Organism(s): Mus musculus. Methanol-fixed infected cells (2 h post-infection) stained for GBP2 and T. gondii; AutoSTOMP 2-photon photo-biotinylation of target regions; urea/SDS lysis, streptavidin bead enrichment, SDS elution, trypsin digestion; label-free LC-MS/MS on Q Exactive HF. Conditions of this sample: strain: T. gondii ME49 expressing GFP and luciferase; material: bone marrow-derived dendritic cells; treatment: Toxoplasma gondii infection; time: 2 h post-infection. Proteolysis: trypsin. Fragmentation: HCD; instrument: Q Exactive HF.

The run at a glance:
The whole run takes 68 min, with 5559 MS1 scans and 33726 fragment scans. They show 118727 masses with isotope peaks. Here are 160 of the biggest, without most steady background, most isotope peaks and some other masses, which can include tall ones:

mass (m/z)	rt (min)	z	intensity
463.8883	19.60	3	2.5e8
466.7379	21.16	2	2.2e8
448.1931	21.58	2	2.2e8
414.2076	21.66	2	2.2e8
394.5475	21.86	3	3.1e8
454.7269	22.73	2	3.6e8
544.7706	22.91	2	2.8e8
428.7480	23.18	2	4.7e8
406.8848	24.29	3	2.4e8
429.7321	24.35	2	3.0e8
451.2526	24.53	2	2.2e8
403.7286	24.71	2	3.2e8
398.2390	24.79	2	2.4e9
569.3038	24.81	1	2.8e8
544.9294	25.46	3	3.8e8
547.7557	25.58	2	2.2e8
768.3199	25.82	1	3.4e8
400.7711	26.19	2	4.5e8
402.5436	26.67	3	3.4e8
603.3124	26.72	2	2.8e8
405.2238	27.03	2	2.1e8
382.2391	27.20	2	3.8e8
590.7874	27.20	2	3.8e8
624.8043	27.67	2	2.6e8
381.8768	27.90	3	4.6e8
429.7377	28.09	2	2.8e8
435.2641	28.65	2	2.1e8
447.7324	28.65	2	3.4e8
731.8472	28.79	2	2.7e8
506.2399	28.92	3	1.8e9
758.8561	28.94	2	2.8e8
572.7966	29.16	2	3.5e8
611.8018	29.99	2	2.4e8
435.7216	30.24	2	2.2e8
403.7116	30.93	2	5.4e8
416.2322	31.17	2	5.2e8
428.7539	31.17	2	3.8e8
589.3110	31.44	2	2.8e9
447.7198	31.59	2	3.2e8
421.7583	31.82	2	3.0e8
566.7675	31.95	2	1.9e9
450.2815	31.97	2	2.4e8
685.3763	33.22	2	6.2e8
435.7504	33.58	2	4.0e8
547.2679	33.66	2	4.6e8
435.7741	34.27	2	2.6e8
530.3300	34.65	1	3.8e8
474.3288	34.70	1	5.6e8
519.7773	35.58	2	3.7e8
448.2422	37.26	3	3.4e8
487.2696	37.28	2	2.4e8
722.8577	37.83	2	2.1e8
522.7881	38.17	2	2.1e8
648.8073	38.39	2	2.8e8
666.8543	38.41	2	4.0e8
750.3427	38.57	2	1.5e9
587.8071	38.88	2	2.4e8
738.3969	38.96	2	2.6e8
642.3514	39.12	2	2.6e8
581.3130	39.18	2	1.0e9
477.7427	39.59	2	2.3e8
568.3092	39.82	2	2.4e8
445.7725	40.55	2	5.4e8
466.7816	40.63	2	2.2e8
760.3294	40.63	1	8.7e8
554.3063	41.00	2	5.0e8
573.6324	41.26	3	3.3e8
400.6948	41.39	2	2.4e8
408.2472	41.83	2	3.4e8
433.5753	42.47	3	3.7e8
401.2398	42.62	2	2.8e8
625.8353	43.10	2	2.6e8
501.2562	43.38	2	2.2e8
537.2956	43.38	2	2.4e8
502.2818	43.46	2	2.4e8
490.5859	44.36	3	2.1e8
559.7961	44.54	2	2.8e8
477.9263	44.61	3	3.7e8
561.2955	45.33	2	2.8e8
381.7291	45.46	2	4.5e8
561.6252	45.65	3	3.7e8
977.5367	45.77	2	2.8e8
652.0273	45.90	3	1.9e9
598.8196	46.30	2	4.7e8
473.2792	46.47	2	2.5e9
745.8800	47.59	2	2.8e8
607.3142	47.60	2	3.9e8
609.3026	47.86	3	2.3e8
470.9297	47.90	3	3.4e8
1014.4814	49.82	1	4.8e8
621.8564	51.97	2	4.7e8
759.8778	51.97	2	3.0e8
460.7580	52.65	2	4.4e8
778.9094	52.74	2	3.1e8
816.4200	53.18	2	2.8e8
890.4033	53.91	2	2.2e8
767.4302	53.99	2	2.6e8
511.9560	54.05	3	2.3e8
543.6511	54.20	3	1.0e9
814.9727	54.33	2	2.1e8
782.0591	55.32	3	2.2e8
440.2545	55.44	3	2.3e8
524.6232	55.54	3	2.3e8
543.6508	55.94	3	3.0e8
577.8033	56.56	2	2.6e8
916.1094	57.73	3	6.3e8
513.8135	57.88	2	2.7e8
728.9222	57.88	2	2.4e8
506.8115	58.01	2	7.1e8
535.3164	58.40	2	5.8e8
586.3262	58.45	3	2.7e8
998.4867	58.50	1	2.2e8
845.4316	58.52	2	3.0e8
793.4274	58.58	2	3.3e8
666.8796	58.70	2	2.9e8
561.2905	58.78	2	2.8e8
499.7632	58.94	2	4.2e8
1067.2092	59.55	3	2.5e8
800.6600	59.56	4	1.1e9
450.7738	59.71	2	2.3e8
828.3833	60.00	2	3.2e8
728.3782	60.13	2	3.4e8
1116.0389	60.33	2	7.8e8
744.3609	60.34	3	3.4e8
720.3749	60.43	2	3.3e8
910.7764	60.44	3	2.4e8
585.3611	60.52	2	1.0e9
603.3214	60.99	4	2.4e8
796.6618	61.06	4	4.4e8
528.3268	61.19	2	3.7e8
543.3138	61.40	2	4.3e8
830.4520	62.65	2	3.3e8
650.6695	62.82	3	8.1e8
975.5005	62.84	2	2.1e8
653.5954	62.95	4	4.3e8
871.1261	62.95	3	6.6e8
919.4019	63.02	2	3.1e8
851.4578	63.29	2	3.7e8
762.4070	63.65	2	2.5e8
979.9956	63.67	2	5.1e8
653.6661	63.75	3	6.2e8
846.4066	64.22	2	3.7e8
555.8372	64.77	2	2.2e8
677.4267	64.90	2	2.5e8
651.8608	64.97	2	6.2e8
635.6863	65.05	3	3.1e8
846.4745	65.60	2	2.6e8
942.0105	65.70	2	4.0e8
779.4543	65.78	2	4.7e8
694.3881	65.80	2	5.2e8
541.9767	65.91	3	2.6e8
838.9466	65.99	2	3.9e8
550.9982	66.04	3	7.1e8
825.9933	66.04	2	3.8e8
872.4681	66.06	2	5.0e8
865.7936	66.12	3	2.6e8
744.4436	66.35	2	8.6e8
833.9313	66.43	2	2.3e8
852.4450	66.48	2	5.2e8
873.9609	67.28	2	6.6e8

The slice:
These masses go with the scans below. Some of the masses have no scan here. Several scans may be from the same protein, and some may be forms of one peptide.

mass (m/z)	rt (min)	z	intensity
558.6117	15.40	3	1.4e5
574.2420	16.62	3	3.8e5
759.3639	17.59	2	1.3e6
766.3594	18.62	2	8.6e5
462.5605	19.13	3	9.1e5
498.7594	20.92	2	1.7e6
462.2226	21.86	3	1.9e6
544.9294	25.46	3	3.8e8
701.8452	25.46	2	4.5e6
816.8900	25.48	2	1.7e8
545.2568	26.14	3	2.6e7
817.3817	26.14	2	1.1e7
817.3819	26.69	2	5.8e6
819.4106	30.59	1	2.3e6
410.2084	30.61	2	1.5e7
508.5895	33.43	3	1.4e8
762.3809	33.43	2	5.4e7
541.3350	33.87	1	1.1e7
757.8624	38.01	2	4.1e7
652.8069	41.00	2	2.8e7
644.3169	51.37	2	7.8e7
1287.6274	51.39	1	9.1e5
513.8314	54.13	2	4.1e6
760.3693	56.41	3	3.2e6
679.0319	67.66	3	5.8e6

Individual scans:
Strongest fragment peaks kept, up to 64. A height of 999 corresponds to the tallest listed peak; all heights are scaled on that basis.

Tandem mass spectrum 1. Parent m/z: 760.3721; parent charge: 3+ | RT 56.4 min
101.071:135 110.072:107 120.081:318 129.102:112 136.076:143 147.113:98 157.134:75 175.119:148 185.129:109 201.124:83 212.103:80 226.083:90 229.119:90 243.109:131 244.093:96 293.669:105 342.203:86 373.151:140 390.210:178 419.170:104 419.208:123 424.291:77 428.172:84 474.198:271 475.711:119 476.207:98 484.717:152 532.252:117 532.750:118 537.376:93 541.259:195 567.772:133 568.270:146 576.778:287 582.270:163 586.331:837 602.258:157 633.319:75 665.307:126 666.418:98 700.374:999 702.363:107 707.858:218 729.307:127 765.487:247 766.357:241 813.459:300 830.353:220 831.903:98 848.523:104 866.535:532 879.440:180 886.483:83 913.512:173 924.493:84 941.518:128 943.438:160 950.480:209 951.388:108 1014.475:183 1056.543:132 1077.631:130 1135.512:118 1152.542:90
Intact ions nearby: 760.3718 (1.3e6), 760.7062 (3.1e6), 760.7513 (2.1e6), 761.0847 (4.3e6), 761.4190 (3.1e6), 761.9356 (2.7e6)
Interpreted peaks: nothing assigned
Leading candidate: no reliable match
A peptide near this m/z would explain some peaks: KPVVLEVTPGGFDQINPVTNR (3+, m/z 760.75): y1 175.119, y3 390.210, b4 424.291, b5 537.376, y5 586.331, b6 666.418, y6 700.374, b7 765.487, y7 813.459, b8 866.535, y8 941.518, y9 1056.543, b11 1077.631

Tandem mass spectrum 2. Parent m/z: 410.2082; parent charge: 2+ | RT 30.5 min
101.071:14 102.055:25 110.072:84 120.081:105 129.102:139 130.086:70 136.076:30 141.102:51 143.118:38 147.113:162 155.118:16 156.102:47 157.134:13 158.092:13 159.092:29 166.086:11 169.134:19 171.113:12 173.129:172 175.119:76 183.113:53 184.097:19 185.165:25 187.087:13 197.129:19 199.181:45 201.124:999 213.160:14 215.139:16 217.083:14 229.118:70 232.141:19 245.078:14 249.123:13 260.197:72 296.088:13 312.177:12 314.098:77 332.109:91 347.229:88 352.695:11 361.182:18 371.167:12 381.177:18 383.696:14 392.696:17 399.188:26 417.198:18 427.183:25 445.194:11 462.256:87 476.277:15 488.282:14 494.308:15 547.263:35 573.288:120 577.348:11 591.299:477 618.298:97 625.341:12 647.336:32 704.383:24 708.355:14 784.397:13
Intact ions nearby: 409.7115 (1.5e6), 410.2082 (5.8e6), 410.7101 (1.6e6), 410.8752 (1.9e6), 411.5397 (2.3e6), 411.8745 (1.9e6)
Interpreted peaks:
| m/z | ion |
|---|---|
| 147.113 | y1 |
| 260.197 | y2 |
| 347.229 | y3 |
| 462.256 | y4 |
| 591.299 | y5 |
| 704.383 | y6 |
| 352.695 | y6^2+ |
| 229.118 | b2 |
| 129.102 | y1-18 |
| 130.086 | y1-17 |
| 573.288 | y5-18 |
| 201.124 | a2 |
| 217.083 | internal ED-28 |
| 245.078 | internal ED |
| 314.098 | internal EDS-18 |
| 332.109 | internal EDS |
| 445.194 | internal IEDS |
| 102.055 | imm E |
Leading candidate: DIEDSIK (prob. 0.99)

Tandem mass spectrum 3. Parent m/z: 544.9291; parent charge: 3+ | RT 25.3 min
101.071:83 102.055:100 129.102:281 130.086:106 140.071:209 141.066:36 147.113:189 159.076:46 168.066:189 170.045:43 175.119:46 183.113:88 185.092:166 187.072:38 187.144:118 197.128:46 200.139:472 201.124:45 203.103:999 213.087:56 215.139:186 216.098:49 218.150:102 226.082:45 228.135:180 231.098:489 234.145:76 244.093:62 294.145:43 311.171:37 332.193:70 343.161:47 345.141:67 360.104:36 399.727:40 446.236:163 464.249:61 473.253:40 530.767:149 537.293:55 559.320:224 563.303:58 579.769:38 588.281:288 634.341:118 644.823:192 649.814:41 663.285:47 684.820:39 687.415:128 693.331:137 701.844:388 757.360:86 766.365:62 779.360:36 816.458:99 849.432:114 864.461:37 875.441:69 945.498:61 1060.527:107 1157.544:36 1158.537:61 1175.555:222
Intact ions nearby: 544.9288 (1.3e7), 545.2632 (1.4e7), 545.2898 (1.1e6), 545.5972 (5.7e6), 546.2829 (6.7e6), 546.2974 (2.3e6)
Interpreted peaks:
| m/z | ion |
|---|---|
| 147.113 | y1 |
| 218.150 | y2 |
| 332.193 | y3 |
| 446.236 | y4 |
| 559.320 | y5 |
| 687.415 | y6 |
| 816.458 | y7 |
| 945.498 | y8 |
| 473.253 | y8^2+ |
| 1060.527 | y9 |
| 530.767 | y9^2+ |
| 1175.555 | y10 |
| 588.281 | y10^2+ |
| 644.823 | y11^2+ |
| 701.844 | y12^2+ |
| 766.365 | y13^2+ |
| 231.098 | b2 |
| 345.141 | b3 |
| 129.102 | y1-18 |
| 130.086 | y1-17 |
| 200.139 | y2-18 |
| 201.124 | y2-17 |
| 399.727 | y7-18^2+ |
| 464.249 | y8-18^2+ |
| 1157.544 | y10-18 |
| 1158.537 | y10-17 |
| 579.769 | y10-17^2+ |
| 693.331 | y12-17^2+ |
| 757.360 | y13-18^2+ |
| 213.087 | b2-18 |
| 203.103 | a2 |
| 216.098 | internal EN-28 |
| 226.082 | internal EN-18 |
| 228.135 | internal NL |
| 244.093 | internal EN |
| 343.161 | internal NLD |
| 360.104 | internal DDE |
| 102.055 | imm E |
Leading candidate: TENLDDEEKLNNAK (prob. 0.99)

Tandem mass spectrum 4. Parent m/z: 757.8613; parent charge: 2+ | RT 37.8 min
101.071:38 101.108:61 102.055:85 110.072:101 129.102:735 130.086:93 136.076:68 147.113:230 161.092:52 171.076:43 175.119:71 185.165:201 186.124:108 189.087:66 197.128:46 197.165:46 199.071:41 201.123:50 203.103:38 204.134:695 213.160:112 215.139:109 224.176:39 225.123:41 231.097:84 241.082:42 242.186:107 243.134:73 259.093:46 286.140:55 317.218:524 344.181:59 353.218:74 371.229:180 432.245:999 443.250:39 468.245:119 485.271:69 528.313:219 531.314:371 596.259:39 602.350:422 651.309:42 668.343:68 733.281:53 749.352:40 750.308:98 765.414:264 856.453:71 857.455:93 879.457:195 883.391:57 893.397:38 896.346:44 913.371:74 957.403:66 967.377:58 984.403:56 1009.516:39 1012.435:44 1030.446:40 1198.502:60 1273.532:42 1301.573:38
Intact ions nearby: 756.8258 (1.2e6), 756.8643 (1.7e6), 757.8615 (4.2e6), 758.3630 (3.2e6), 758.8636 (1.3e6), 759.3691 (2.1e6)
Interpreted peaks:
| m/z | ion |
|---|---|
| 147.113 | y1 |
| 204.134 | y2 |
| 317.218 | y3 |
| 432.245 | y4 |
| 531.314 | y5 |
| 602.350 | y6 |
| 765.414 | y7 |
| 879.457 | y8 |
| 1030.446 | y9 |
| 1273.532 | y11 |
| 242.186 | b2 |
| 371.229 | b3 |
| 485.271 | b4 |
| 750.308 | b6 |
| 913.371 | b7 |
| 984.403 | b8 |
| 1198.502 | b10 |
| 129.102 | y1-18 |
| 130.086 | y1-17 |
| 186.124 | y2-18 |
| 1012.435 | y9-18 |
| 224.176 | b2-18 |
| 353.218 | b3-18 |
| 468.245 | b4-17 |
| 733.281 | b6-17 |
| 896.346 | b7-17 |
| 967.377 | b8-17 |
| 101.108 | a1 |
| 749.352 | parent-17^2+ |
| 215.139 | internal LE-28 |
| 225.123 | internal LE-18 |
| 243.134 | internal LE |
| 286.140 | internal AVD |
| 102.055 | imm E |
| 136.076 | imm Y |
Leading candidate: KLENC[Trioxidation]NYAVDLGK (prob. 0.90)

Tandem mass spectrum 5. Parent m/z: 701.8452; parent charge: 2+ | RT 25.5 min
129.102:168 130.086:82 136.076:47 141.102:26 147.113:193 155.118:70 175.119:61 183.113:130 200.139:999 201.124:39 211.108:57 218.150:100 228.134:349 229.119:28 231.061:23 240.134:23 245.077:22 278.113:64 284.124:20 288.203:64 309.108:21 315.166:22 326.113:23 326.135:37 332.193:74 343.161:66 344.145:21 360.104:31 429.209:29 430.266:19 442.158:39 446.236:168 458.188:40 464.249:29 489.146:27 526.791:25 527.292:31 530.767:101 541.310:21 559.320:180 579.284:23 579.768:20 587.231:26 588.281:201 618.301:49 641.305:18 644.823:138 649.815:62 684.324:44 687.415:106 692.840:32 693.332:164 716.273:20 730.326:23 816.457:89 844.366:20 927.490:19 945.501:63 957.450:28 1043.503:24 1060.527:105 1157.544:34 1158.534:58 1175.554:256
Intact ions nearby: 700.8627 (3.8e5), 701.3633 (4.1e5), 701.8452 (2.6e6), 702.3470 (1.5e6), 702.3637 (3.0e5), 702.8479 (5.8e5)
Against scan 3, the neutral mass is about 230.09 Da lighter. The two peak together, so the shorter may have broken off the longer in the ion source. Shared peaks include that scan's y6, y7, y8, y9, y9^2+, y10, y10^2+ and y11^2+.
Interpreted peaks:
| m/z | ion |
|---|---|
| 147.113 | y1 |
| 218.150 | y2 |
| 332.193 | y3 |
| 446.236 | y4 |
| 559.320 | y5 |
| 687.415 | y6 |
| 816.457 | y7 |
| 945.501 | y8 |
| 1060.527 | y9 |
| 530.767 | y9^2+ |
| 1175.554 | y10 |
| 588.281 | y10^2+ |
| 644.823 | y11^2+ |
| 228.134 | b2 |
| 343.161 | b3 |
| 458.188 | b4 |
| 587.231 | b5 |
| 716.273 | b6 |
| 844.366 | b7 |
| 957.450 | b8 |
| 129.102 | y1-18 |
| 130.086 | y1-17 |
| 201.124 | y2-17 |
| 429.209 | y4-17 |
| 927.490 | y8-18 |
| 464.249 | y8-18^2+ |
| 1043.503 | y9-17 |
| 1157.544 | y10-18 |
| 1158.534 | y10-17 |
| 579.768 | y10-17^2+ |
| 211.108 | b2-17 |
| 326.135 | b3-17 |
| 200.139 | a2 |
| 315.166 | a3 |
| 692.840 | parent-18^2+ |
| 693.332 | parent-17^2+ |
| 229.119 | internal LD |
| 231.061 | internal DD |
| 245.077 | internal DE |
| 344.145 | internal LDD |
| 360.104 | internal DDE |
| 489.146 | internal DDEE |
Leading candidate: NLDDEEKLNNAK (prob. 0.99)

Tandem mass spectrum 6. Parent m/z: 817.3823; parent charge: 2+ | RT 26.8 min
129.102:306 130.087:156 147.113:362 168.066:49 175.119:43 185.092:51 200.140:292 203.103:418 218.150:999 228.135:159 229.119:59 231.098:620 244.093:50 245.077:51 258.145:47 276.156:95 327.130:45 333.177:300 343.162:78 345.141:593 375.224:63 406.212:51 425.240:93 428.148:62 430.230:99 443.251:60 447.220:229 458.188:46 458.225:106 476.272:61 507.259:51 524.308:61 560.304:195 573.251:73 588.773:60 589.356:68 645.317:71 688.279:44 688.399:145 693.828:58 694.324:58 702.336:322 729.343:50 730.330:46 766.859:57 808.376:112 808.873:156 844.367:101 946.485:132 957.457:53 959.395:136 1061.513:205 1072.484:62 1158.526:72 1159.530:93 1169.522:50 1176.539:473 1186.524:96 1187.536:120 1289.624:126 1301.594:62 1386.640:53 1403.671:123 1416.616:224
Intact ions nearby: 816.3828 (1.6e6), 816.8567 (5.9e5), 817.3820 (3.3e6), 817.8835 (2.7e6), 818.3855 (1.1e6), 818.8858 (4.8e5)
Relative to scan 3, the neutral mass is about 0.98 Da heavier. Shared peaks include scan 3's b2, b3, y1 and y2. Moved by the same mass: scan 3's y3 to 333.177, y4 to 447.220, y5 to 560.304, y6 to 688.399, y8 to 946.485.
Interpreted peaks:
| m/z | ion |
|---|---|
| 147.113 | y1 |
| 218.150 | y2 |
| 333.177 | y3 |
| 447.220 | y4 |
| 560.304 | y5 |
| 688.399 | y6 |
| 946.485 | y8 |
| 1061.513 | y9 |
| 1176.539 | y10 |
| 588.773 | y10^2+ |
| 1289.624 | y11 |
| 645.317 | y11^2+ |
| 1403.671 | y12 |
| 702.336 | y12^2+ |
| 766.859 | y13^2+ |
| 231.098 | b2 |
| 345.141 | b3 |
| 458.225 | b4 |
| 573.251 | b5 |
| 688.279 | b6 |
| 1187.536 | b10 |
| 1301.594 | b11 |
| 1416.616 | b12 |
| 129.102 | y1-18 |
| 130.087 | y1-17 |
| 200.140 | y2-18 |
| 1158.526 | y10-18 |
| 1386.640 | y12-17 |
| 693.828 | y12-17^2+ |
| 327.130 | b3-18 |
| 203.103 | a2 |
| 430.230 | a4 |
| 808.376 | parent-18^2+ |
| 808.873 | parent-17^2+ |
| 228.135 | internal NL |
| 229.119 | internal LD |
| 244.093 | internal EN |
| 245.077 | internal DE |
| 258.145 | internal EK |
| 343.162 | internal NLD |
| 458.188 | internal NLDD |
| 694.324 | y12-17^2+ isotope |
| 1159.530 | y10-18 isotope |
Leading candidate: TENLDDEEKLNN[Deamidated]AK (prob. 0.99)

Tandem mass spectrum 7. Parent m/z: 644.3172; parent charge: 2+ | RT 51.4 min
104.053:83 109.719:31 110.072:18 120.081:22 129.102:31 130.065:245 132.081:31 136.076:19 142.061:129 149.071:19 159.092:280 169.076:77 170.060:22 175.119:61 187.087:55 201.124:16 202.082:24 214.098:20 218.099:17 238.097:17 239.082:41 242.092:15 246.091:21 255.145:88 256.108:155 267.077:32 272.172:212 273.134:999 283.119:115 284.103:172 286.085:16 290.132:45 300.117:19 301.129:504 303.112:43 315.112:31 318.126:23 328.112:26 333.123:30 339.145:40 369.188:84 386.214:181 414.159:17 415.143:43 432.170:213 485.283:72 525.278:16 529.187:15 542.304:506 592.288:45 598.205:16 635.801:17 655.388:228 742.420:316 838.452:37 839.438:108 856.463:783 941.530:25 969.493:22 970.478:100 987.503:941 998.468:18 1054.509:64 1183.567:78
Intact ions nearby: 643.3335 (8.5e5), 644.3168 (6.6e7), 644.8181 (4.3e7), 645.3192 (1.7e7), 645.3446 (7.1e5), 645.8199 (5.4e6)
Interpreted peaks:
| m/z | ion |
|---|---|
| 175.119 | y1 |
| 272.172 | y2 |
| 386.214 | y3 |
| 485.283 | y4 |
| 542.304 | y5 |
| 655.388 | y6 |
| 742.420 | y7 |
| 856.463 | y8 |
| 987.503 | y9 |
| 301.129 | b2 |
| 432.170 | b3 |
| 255.145 | y2-17 |
| 369.188 | y3-17 |
| 525.278 | y5-17 |
| 838.452 | y8-18 |
| 839.438 | y8-17 |
| 969.493 | y9-18 |
| 970.478 | y9-17 |
| 283.119 | b2-18 |
| 284.103 | b2-17 |
| 414.159 | b3-18 |
| 415.143 | b3-17 |
| 529.187 | b4-17 |
| 273.134 | a2 |
| 635.801 | parent-17^2+ |
| 201.124 | internal SL |
| 202.082 | internal NS |
| 246.091 | internal MN |
| 290.132 | internal WM-28 |
| 315.112 | internal MNS-18 |
| 318.126 | internal WM |
| 333.123 | internal MNS |
| 104.053 | imm M |
| 159.092 | imm W |
Leading candidate: NWMNSLGVNPR (prob. 0.99)

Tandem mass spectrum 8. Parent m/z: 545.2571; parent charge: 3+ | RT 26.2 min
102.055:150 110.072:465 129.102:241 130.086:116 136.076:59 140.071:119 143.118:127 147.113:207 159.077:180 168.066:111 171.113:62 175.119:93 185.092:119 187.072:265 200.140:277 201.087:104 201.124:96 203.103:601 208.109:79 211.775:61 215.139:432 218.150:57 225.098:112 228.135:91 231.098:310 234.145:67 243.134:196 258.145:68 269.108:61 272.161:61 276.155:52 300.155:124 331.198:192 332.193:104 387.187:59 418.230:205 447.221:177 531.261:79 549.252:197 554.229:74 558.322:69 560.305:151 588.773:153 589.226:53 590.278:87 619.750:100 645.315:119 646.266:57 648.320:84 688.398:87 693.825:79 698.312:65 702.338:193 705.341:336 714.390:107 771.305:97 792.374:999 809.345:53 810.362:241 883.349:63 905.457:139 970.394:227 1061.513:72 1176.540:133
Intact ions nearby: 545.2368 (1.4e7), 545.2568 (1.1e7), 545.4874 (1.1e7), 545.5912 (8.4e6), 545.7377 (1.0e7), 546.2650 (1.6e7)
The same neutral mass as scan 6, at another charge. A modification may sit on another residue here, which would move the fragments between the two sites. Shared peaks include scan 6's y4, y5, y6, y9, y10, y10^2+, y11^2+ and y12^2+.
Interpreted peaks:
| m/z | ion |
|---|---|
| 147.113 | y1 |
| 218.150 | y2 |
| 332.193 | y3 |
| 447.221 | y4 |
| 560.305 | y5 |
| 688.398 | y6 |
| 1061.513 | y9 |
| 531.261 | y9^2+ |
| 1176.540 | y10 |
| 588.773 | y10^2+ |
| 645.315 | y11^2+ |
| 702.338 | y12^2+ |
| 231.098 | b2 |
| 129.102 | y1-18 |
| 130.086 | y1-17 |
| 200.140 | y2-18 |
| 201.124 | y2-17 |
| 693.825 | y12-17^2+ |
| 203.103 | a2 |
| 387.187 | internal EEK |
| 102.055 | imm E |
Leading candidate: TENLDDEEKLN[Deamidated]NAK (prob. 0.90) / TENLDDEEKLNN[Deamidated]AK (prob. 0.10)
Localization is not certain.

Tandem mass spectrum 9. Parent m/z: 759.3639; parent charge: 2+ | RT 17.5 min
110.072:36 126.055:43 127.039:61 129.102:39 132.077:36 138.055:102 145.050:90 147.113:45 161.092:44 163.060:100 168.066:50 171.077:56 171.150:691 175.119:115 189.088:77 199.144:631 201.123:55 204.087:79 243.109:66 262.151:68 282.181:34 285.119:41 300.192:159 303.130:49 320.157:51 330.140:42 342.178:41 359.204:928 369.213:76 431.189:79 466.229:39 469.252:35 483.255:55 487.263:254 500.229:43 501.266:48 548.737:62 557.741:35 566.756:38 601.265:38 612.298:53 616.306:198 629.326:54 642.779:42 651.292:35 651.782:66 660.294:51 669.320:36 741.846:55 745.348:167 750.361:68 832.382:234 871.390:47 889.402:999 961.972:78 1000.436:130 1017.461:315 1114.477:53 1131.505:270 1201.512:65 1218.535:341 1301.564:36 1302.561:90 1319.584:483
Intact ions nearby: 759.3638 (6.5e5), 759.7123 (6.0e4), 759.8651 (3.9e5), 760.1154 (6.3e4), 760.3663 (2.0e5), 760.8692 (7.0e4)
Interpreted peaks:
| m/z | ion |
|---|---|
| 175.119 | y1 |
| 262.151 | y2 |
| 359.204 | y3 |
| 487.263 | y4 |
| 616.306 | y5 |
| 745.348 | y6 |
| 832.382 | y7 |
| 889.402 | y8 |
| 1017.461 | y9 |
| 1131.505 | y10 |
| 1218.535 | y11 |
| 1319.584 | y12 |
| 660.294 | y12^2+ |
| 199.144 | b2 |
| 300.192 | b3 |
| 501.266 | b5 |
| 629.326 | b6 |
| 342.178 | y3-17 |
| 469.252 | y4-18 |
| 871.390 | y8-18 |
| 1000.436 | y9-17 |
| 500.229 | y9-18^2+ |
| 1114.477 | y10-17 |
| 557.741 | y10-17^2+ |
| 1201.512 | y11-17 |
| 1301.564 | y12-18 |
| 1302.561 | y12-17 |
| 651.292 | y12-18^2+ |
| 651.782 | y12-17^2+ |
| 282.181 | b3-18 |
| 369.213 | b4-18 |
| 483.255 | b5-18 |
| 612.298 | b6-17 |
| 669.320 | b7-17 |
| 171.150 | a2 |
| 750.361 | parent-18^2+ |
| 161.092 | internal TS-28 |
| 171.077 | internal TS-18 |
| 189.088 | internal TS |
| 201.123 | internal VT |
| 243.109 | internal NQ |
| 285.119 | internal TSN-18 |
| 303.130 | internal TSN |
| 330.140 | internal SNQ |
| 431.189 | internal TSNQ |
Leading candidate: VVTSNQGSEEQPSR (prob. 0.99)

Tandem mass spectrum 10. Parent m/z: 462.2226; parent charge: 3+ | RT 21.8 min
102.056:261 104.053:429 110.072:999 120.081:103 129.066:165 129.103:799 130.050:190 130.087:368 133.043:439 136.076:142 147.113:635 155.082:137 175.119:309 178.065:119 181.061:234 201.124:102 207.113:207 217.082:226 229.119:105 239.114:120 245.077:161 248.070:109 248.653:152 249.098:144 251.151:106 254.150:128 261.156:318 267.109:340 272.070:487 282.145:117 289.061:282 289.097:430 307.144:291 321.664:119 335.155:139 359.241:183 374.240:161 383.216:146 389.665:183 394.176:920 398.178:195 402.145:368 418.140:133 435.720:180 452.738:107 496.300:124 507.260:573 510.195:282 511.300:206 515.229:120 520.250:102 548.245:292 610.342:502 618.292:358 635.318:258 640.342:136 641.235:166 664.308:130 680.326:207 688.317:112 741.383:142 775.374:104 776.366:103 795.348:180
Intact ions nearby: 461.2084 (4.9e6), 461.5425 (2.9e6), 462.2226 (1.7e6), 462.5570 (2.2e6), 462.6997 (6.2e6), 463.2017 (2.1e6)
Interpreted peaks:
| m/z | ion |
|---|---|
| 147.113 | y1 |
| 321.664 | y5^2+ |
| 435.720 | y7^2+ |
| 289.061 | b2 |
| 402.145 | b3 |
| 515.229 | b4 |
| 129.103 | y1-18 |
| 130.087 | y1-17 |
| 102.056 | imm E |
| 110.072 | imm H |
Leading candidate: C[Trioxidation]HLLVEHETQK (prob. 0.85)

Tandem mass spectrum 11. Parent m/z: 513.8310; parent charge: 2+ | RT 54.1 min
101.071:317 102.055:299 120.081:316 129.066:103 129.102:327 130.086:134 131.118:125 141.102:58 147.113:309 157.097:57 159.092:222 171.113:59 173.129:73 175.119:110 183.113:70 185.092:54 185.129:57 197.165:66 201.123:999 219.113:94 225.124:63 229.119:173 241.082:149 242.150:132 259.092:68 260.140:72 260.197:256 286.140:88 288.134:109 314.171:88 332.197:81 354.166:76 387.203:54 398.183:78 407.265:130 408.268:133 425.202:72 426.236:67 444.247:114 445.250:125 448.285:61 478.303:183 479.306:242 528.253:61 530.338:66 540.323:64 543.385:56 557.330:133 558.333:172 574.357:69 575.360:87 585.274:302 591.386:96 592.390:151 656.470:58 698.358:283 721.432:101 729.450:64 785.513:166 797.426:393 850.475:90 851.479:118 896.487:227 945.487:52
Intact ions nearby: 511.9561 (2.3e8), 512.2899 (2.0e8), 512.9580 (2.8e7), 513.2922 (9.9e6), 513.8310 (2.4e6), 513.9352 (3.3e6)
Interpreted peaks:
| m/z | ion |
|---|---|
| 147.113 | y1 |
| 260.197 | y2 |
| 543.385 | y5 |
| 656.470 | y6 |
| 785.513 | y7 |
| 242.150 | b2 |
| 129.102 | y1-18 |
| 130.086 | y1-17 |
| 448.285 | y8-18^2+ |
| 225.124 | b2-17 |
| 354.166 | b3-17 |
| 101.071 | imm Q |
| 102.055 | imm E |
Leading candidate: LQELALVLK (prob. 0.90)
Probably co-isolated: DLGATWVVLGHSER (3+, m/z 513.94): y1 175.119, b2 229.119, b3 286.140, y4 528.253, y5 585.274, y6 698.358, y7 797.426

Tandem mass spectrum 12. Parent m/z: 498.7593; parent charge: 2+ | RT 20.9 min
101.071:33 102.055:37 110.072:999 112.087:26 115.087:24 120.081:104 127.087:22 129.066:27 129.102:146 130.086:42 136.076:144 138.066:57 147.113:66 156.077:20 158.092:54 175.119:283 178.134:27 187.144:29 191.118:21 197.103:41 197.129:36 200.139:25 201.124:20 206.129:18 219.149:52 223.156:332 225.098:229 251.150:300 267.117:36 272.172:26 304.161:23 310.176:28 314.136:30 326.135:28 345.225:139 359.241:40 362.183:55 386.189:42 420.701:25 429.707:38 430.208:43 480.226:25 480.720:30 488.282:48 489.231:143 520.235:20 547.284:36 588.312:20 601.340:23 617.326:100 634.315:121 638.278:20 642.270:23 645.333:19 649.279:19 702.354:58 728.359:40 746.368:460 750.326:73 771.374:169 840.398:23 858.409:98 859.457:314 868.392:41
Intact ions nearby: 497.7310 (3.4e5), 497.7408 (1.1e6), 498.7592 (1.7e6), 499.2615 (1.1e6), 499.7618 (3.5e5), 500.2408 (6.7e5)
Interpreted peaks:
| m/z | ion |
|---|---|
| 175.119 | y1 |
| 359.241 | y3 |
| 488.282 | y4 |
| 617.326 | y5 |
| 746.368 | y6 |
| 859.457 | y7 |
| 251.150 | b2 |
| 638.278 | b5 |
| 158.092 | y1-17 |
| 728.359 | y6-18 |
| 362.183 | b3-18 |
| 223.156 | a2 |
| 102.055 | imm E |
| 110.072 | imm H |
| 112.087 | imm R-17 |
Leading candidate: HLEEEIAR (prob. 0.99)

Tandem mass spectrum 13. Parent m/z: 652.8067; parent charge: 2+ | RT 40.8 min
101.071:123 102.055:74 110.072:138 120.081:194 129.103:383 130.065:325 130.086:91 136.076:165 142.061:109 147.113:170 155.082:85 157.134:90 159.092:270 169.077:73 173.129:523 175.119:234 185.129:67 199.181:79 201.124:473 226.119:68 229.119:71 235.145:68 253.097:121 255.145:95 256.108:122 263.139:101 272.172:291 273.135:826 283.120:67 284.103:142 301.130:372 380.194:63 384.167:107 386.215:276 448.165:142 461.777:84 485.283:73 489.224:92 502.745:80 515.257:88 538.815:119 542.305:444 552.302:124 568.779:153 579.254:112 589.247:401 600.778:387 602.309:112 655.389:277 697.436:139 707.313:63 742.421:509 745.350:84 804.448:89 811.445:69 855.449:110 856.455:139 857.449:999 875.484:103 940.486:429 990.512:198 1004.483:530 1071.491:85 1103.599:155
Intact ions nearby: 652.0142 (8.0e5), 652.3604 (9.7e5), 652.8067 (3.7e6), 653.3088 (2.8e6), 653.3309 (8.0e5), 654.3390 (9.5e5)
Against scan 7, the neutral mass is about 16.98 Da heavier. Shared peaks include scan 7's b2, y1, y2, y3, y4, y5, y6 and y7. Moved by the same mass: scan 7's y9 to 1004.483.
Interpreted peaks:
| m/z | ion |
|---|---|
| 175.119 | y1 |
| 272.172 | y2 |
| 386.215 | y3 |
| 485.283 | y4 |
| 542.305 | y5 |
| 655.389 | y6 |
| 742.421 | y7 |
| 857.449 | y8 |
| 1004.483 | y9 |
| 502.745 | y9^2+ |
| 301.130 | b2 |
| 448.165 | b3 |
| 255.145 | y2-17 |
| 940.486 | y9-64 |
| 283.120 | b2-18 |
| 284.103 | b2-17 |
| 384.167 | b3-64 |
| 273.135 | a2 |
| 173.129 | internal SL-28 |
| 201.124 | internal SL |
| 159.092 | imm W |
Leading candidate: NWM[Oxidation]N[Deamidated]SLGVNPR (prob. 0.99)

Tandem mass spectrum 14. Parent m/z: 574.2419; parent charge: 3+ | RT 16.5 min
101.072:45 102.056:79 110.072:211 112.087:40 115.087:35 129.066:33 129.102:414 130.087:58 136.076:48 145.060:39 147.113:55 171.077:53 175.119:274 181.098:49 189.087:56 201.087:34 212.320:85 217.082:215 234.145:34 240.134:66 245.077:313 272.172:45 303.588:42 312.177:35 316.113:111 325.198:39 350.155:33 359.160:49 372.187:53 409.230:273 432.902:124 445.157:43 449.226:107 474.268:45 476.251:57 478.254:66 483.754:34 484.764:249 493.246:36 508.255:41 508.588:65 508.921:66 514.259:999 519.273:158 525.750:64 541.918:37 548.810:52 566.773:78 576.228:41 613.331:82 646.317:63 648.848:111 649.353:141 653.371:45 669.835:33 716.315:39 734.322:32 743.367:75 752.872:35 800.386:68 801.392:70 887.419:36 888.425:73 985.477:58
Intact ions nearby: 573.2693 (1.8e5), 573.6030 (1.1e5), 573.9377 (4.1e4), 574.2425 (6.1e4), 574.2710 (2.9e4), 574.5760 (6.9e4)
Interpreted peaks: nothing assigned
Leading candidate: unknown

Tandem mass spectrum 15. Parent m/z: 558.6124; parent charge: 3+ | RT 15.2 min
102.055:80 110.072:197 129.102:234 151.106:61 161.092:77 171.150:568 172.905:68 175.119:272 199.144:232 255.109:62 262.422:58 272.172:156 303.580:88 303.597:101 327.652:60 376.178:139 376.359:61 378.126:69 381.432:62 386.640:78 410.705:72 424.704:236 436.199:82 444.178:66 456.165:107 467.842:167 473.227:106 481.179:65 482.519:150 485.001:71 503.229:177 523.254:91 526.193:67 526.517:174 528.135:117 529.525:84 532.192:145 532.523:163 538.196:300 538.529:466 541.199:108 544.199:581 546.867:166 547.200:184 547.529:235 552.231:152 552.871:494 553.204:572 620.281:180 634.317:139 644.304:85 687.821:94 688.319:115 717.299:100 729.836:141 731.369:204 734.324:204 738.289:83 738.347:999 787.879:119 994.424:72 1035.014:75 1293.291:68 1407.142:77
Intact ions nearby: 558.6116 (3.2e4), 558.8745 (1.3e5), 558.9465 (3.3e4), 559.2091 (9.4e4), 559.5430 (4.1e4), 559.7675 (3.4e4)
Against scan 9, the neutral mass is about 156.10 Da heavier. Shared peaks include scan 9's b2 and y1. Moved by the same mass, divided by the ion's charge: scan 9's y12^2+ to 738.347 (y13^2+ here).
Interpreted peaks:
| m/z | ion |
|---|---|
| 175.119 | y1 |
| 523.254 | y9^2+ |
| 644.304 | y11^2+ |
| 687.821 | y12^2+ |
| 738.347 | y13^2+ |
| 787.879 | y14^2+ |
| 199.144 | b2 |
| 729.836 | y13-17^2+ |
| 171.150 | a2 |
| 102.055 | imm E |
| 688.319 | y12^2+ isotope |
Leading candidate: VVTSNQGSEEQPSRR (prob. 0.90)

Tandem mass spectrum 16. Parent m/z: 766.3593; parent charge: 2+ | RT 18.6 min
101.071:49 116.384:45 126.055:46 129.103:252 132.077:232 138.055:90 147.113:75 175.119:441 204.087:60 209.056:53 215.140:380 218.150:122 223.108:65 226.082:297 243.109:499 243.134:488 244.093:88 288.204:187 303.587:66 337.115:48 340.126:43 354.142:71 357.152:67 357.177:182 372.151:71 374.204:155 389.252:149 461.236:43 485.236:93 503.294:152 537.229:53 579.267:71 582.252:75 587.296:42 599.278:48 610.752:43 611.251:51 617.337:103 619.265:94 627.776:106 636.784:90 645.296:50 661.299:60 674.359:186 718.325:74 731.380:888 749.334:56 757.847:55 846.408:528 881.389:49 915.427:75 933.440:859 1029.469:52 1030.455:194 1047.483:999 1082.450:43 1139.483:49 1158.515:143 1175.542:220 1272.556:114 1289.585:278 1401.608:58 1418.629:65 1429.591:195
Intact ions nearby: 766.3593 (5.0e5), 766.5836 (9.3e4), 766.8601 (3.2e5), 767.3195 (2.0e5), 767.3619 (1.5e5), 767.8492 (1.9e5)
Interpreted peaks:
| m/z | ion |
|---|---|
| 175.119 | y1 |
| 288.204 | y2 |
| 389.252 | y3 |
| 503.294 | y4 |
| 617.337 | y5 |
| 674.359 | y6 |
| 731.380 | y7 |
| 846.408 | y8 |
| 933.440 | y9 |
| 1047.483 | y10 |
| 1175.542 | y11 |
| 1289.585 | y12 |
| 645.296 | y12^2+ |
| 1418.629 | y13 |
| 243.134 | b2 |
| 357.177 | b3 |
| 485.236 | b4 |
| 599.278 | b5 |
| 915.427 | y9-18 |
| 1029.469 | y10-18 |
| 1030.455 | y10-17 |
| 1158.515 | y11-17 |
| 579.267 | y11-18^2+ |
| 1272.556 | y12-17 |
| 636.784 | y12-17^2+ |
| 1401.608 | y13-17 |
| 582.252 | b5-17 |
| 215.140 | a2 |
| 757.847 | parent-17^2+ |
| 226.082 | internal EN-18 |
| 243.109 | internal NQ |
| 244.093 | internal EN |
| 354.142 | internal ENQ-18 |
| 357.152 | internal NQN |
| 372.151 | internal ENQ |
| 101.071 | imm Q |
Leading candidate: IENQNSDGGNNTIR (prob. 0.99)

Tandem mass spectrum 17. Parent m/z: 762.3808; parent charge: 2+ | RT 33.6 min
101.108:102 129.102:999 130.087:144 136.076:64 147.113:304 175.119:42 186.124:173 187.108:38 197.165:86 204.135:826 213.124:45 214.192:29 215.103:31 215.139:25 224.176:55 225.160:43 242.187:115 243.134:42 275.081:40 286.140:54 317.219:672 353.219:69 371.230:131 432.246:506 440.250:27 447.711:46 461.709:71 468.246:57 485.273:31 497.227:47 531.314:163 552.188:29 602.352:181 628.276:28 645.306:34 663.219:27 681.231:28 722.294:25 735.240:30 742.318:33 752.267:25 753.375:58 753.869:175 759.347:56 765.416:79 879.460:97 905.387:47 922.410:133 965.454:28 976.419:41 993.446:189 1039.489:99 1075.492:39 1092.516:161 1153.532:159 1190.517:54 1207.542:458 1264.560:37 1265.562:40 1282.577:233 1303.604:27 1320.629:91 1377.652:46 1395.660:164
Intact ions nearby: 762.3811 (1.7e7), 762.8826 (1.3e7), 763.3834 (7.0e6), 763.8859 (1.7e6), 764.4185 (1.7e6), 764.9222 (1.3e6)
Compared with scan 4, the neutral mass is about 9.04 Da heavier. The peaks in common include scan 4's y1, y2, y3, y4, y5, y6, y7 and y8. Shifted by that mass: scan 4's b6 to 759.347, b7 to 922.410, b8 to 993.446, b10 to 1207.542, y9 to 1039.489.
Interpreted peaks:
| m/z | ion |
|---|---|
| 147.113 | y1 |
| 204.135 | y2 |
| 317.219 | y3 |
| 432.246 | y4 |
| 531.314 | y5 |
| 602.352 | y6 |
| 765.416 | y7 |
| 879.460 | y8 |
| 1039.489 | y9 |
| 1153.532 | y10 |
| 1282.577 | y11 |
| 1395.660 | y12 |
| 242.187 | b2 |
| 371.230 | b3 |
| 485.273 | b4 |
| 645.306 | b5 |
| 759.347 | b6 |
| 922.410 | b7 |
| 461.709 | b7^2+ |
| 993.446 | b8 |
| 497.227 | b8^2+ |
| 1092.516 | b9 |
| 1207.542 | b10 |
| 1320.629 | b11 |
| 1377.652 | b12 |
| 129.102 | y1-18 |
| 130.087 | y1-17 |
| 186.124 | y2-18 |
| 187.108 | y2-17 |
| 1264.560 | y11-18 |
| 224.176 | b2-18 |
| 225.160 | b2-17 |
| 353.219 | b3-18 |
| 468.246 | b4-17 |
| 628.276 | b5-17 |
| 742.318 | b6-17 |
| 905.387 | b7-17 |
| 976.419 | b8-17 |
| 1075.492 | b9-17 |
| 1190.517 | b10-17 |
| 1303.604 | b11-17 |
| 101.108 | a1 |
| 214.192 | a2 |
| 965.454 | a8 |
| 753.375 | parent-18^2+ |
| 753.869 | parent-17^2+ |
| 215.103 | internal VD |
| 215.139 | internal LE-28 |
| 243.134 | internal LE |
| 275.081 | internal NC[Carbamidomethyl] |
| 286.140 | internal AVD |
| 552.188 | internal NC[Carbamidomethyl]NY |
| 136.076 | imm Y |
| 1265.562 | y11-18 isotope |
Leading candidate: KLENC[Carbamidomethyl]NYAVDLGK (prob. 0.99)

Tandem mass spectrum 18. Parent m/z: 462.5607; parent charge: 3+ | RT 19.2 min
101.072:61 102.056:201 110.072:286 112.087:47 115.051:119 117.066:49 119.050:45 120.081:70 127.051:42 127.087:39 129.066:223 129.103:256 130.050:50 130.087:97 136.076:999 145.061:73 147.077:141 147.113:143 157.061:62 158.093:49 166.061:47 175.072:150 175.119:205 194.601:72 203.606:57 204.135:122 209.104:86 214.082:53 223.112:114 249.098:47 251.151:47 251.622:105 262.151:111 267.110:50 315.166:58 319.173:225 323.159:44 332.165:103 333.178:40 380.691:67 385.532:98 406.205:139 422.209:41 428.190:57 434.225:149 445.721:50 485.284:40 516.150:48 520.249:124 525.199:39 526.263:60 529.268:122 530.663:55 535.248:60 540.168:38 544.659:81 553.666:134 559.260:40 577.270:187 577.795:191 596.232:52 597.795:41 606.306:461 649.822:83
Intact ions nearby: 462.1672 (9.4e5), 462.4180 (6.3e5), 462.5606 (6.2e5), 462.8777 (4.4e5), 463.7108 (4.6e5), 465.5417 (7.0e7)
Interpreted peaks:
| m/z | ion |
|---|---|
| 175.119 | y1 |
| 529.268 | y8^2+ |
| 577.795 | y9^2+ |
| 385.532 | y9^3+ |
| 606.306 | y10^2+ |
| 649.822 | y11^2+ |
| 175.072 | b2 |
| 158.093 | y1-17 |
| 597.795 | y10-17^2+ |
| 157.061 | b2-18 |
| 214.082 | b3-18 |
| 147.077 | a2 |
| 101.072 | imm Q |
| 112.087 | imm R-17 |
Leading candidate: SSGPNRPQNSWR (prob. 0.90)

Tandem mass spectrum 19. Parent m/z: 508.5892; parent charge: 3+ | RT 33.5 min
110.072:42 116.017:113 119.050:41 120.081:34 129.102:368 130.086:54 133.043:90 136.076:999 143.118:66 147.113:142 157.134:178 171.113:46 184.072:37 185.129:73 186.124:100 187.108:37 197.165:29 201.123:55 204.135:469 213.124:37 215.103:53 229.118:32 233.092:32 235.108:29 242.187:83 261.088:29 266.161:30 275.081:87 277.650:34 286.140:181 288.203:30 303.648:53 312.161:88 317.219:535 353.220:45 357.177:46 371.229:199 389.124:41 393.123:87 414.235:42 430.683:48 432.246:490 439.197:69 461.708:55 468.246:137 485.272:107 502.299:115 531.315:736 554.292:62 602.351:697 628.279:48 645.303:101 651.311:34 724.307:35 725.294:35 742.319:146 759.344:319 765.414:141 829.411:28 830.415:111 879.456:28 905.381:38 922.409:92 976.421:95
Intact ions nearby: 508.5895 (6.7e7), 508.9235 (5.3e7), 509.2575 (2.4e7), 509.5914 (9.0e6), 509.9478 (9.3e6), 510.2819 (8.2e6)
Same neutral mass as scan 17, in a different charge state and at about the same time. Shared peaks include scan 17's y1, y2, y3, y4, y5, y6, y7 and y8.
Interpreted peaks:
| m/z | ion |
|---|---|
| 147.113 | y1 |
| 204.135 | y2 |
| 317.219 | y3 |
| 432.246 | y4 |
| 531.315 | y5 |
| 266.161 | y5^2+ |
| 602.351 | y6 |
| 765.414 | y7 |
| 879.456 | y8 |
| 242.187 | b2 |
| 371.229 | b3 |
| 485.272 | b4 |
| 645.303 | b5 |
| 759.344 | b6 |
| 922.409 | b7 |
| 461.708 | b7^2+ |
| 129.102 | y1-18 |
| 130.086 | y1-17 |
| 186.124 | y2-18 |
| 187.108 | y2-17 |
| 414.235 | y4-18 |
| 353.220 | b3-18 |
| 468.246 | b4-17 |
| 628.279 | b5-17 |
| 742.319 | b6-17 |
| 905.381 | b7-17 |
| 976.421 | b8-17 |
| 143.118 | internal AV-28 |
| 171.113 | internal AV |
| 201.123 | internal DL-28 |
| 215.103 | internal VD |
| 229.118 | internal DL |
| 235.108 | internal YA |
| 275.081 | internal NC[Carbamidomethyl] |
| 286.140 | internal AVD |
| 357.177 | internal LEN |
| 389.124 | internal NC[Carbamidomethyl]N |
| 133.043 | imm C(cam) |
| 136.076 | imm Y |
Leading candidate: KLENC[Carbamidomethyl]NYAVDLGK (prob. 0.99)

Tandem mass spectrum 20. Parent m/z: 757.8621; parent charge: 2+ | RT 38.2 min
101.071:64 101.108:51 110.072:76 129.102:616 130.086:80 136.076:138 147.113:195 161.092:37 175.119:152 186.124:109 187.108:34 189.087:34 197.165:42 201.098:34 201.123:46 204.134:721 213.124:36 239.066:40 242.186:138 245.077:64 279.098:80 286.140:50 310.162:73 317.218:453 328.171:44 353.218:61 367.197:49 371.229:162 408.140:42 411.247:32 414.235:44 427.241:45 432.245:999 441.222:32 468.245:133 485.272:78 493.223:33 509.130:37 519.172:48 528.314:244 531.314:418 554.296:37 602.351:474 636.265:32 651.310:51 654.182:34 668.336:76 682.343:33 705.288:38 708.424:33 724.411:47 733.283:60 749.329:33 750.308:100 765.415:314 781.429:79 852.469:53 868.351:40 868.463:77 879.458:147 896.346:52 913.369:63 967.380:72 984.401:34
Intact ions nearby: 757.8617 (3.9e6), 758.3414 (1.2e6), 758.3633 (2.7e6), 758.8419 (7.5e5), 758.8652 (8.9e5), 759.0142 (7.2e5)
The same precursor as scan 4 and at about the same time. Recurring here: that scan's y1, y2, y3, y4, y5, y6, y7 and y8.
Interpreted peaks:
| m/z | ion |
|---|---|
| 147.113 | y1 |
| 204.134 | y2 |
| 317.218 | y3 |
| 432.245 | y4 |
| 531.314 | y5 |
| 602.351 | y6 |
| 765.415 | y7 |
| 879.458 | y8 |
| 242.186 | b2 |
| 371.229 | b3 |
| 485.272 | b4 |
| 636.265 | b5 |
| 750.308 | b6 |
| 913.369 | b7 |
| 984.401 | b8 |
| 129.102 | y1-18 |
| 130.086 | y1-17 |
| 186.124 | y2-18 |
| 187.108 | y2-17 |
| 414.235 | y4-18 |
| 353.218 | b3-18 |
| 468.245 | b4-17 |
| 733.283 | b6-17 |
| 896.346 | b7-17 |
| 967.380 | b8-17 |
| 101.108 | a1 |
| 286.140 | internal AVD |
| 509.130 | internal ENC[Trioxidation]N |
| 136.076 | imm Y |
Leading candidate: KLENC[Trioxidation]NYAVDLGK (prob. 0.90)

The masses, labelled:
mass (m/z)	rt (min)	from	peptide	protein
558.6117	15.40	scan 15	VVTSNQGSEEQPSRR	Zfyve26
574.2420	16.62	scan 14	unknown	-
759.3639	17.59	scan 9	VVTSNQGSEEQPSR	Zfyve26
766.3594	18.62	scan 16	IENQNSDGGNNTIR	Zfyve26
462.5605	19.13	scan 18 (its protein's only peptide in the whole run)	SSGPNRPQNSWR	Atg2a (rests on one peptide)
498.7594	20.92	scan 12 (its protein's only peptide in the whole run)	HLEEEIAR	Mfn1 (rests on one peptide)
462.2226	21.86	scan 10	C[Trioxidation]HLLVEHETQK	Slk (or a close relative)
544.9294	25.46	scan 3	TENLDDEEKLNNAK	Lcp1
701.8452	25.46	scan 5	NLDDEEKLNNAK	Lcp1
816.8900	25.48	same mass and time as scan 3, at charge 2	TENLDDEEKLNNAK	Lcp1
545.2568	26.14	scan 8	TENLDDEEKLN[Deamidated]NAK (site uncertain)	Lcp1
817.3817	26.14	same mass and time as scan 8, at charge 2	TENLDDEEKLN[Deamidated]NAK (site uncertain)	Lcp1
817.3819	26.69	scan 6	TENLDDEEKLNN[Deamidated]AK	Lcp1
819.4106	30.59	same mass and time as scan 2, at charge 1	DIEDSIK	Anxa3
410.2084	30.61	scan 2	DIEDSIK	Anxa3
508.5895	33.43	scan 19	KLENC[Carbamidomethyl]NYAVDLGK	Lcp1
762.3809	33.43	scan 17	KLENC[Carbamidomethyl]NYAVDLGK	Lcp1
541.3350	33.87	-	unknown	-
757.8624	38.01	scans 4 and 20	KLENC[Trioxidation]NYAVDLGK	Lcp1
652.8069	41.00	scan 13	NWM[Oxidation]N[Deamidated]SLGVNPR	Lcp1
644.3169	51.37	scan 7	NWMNSLGVNPR	Lcp1
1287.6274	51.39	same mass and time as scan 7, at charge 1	NWMNSLGVNPR	Lcp1
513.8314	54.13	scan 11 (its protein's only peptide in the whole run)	LQELALVLK	Tmem120a (rests on one peptide)
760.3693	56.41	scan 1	unknown	-
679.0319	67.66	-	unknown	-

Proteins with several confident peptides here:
- Scans 3, 4, 5, 6, 7, 8, 13, 17, 19 and 20: 4 peptides of Plastin-2 (Lcp1, Q61233). These scans cover residues 402-412, 456-468 and 571-584 of its 627 residues.
- Scans 9, 15 and 16: 3 peptides of Zinc finger FYVE domain-containing protein 26 (Zfyve26, Q5DU37). These scans cover residues 732-746 and 878-891 of its 2529 residues.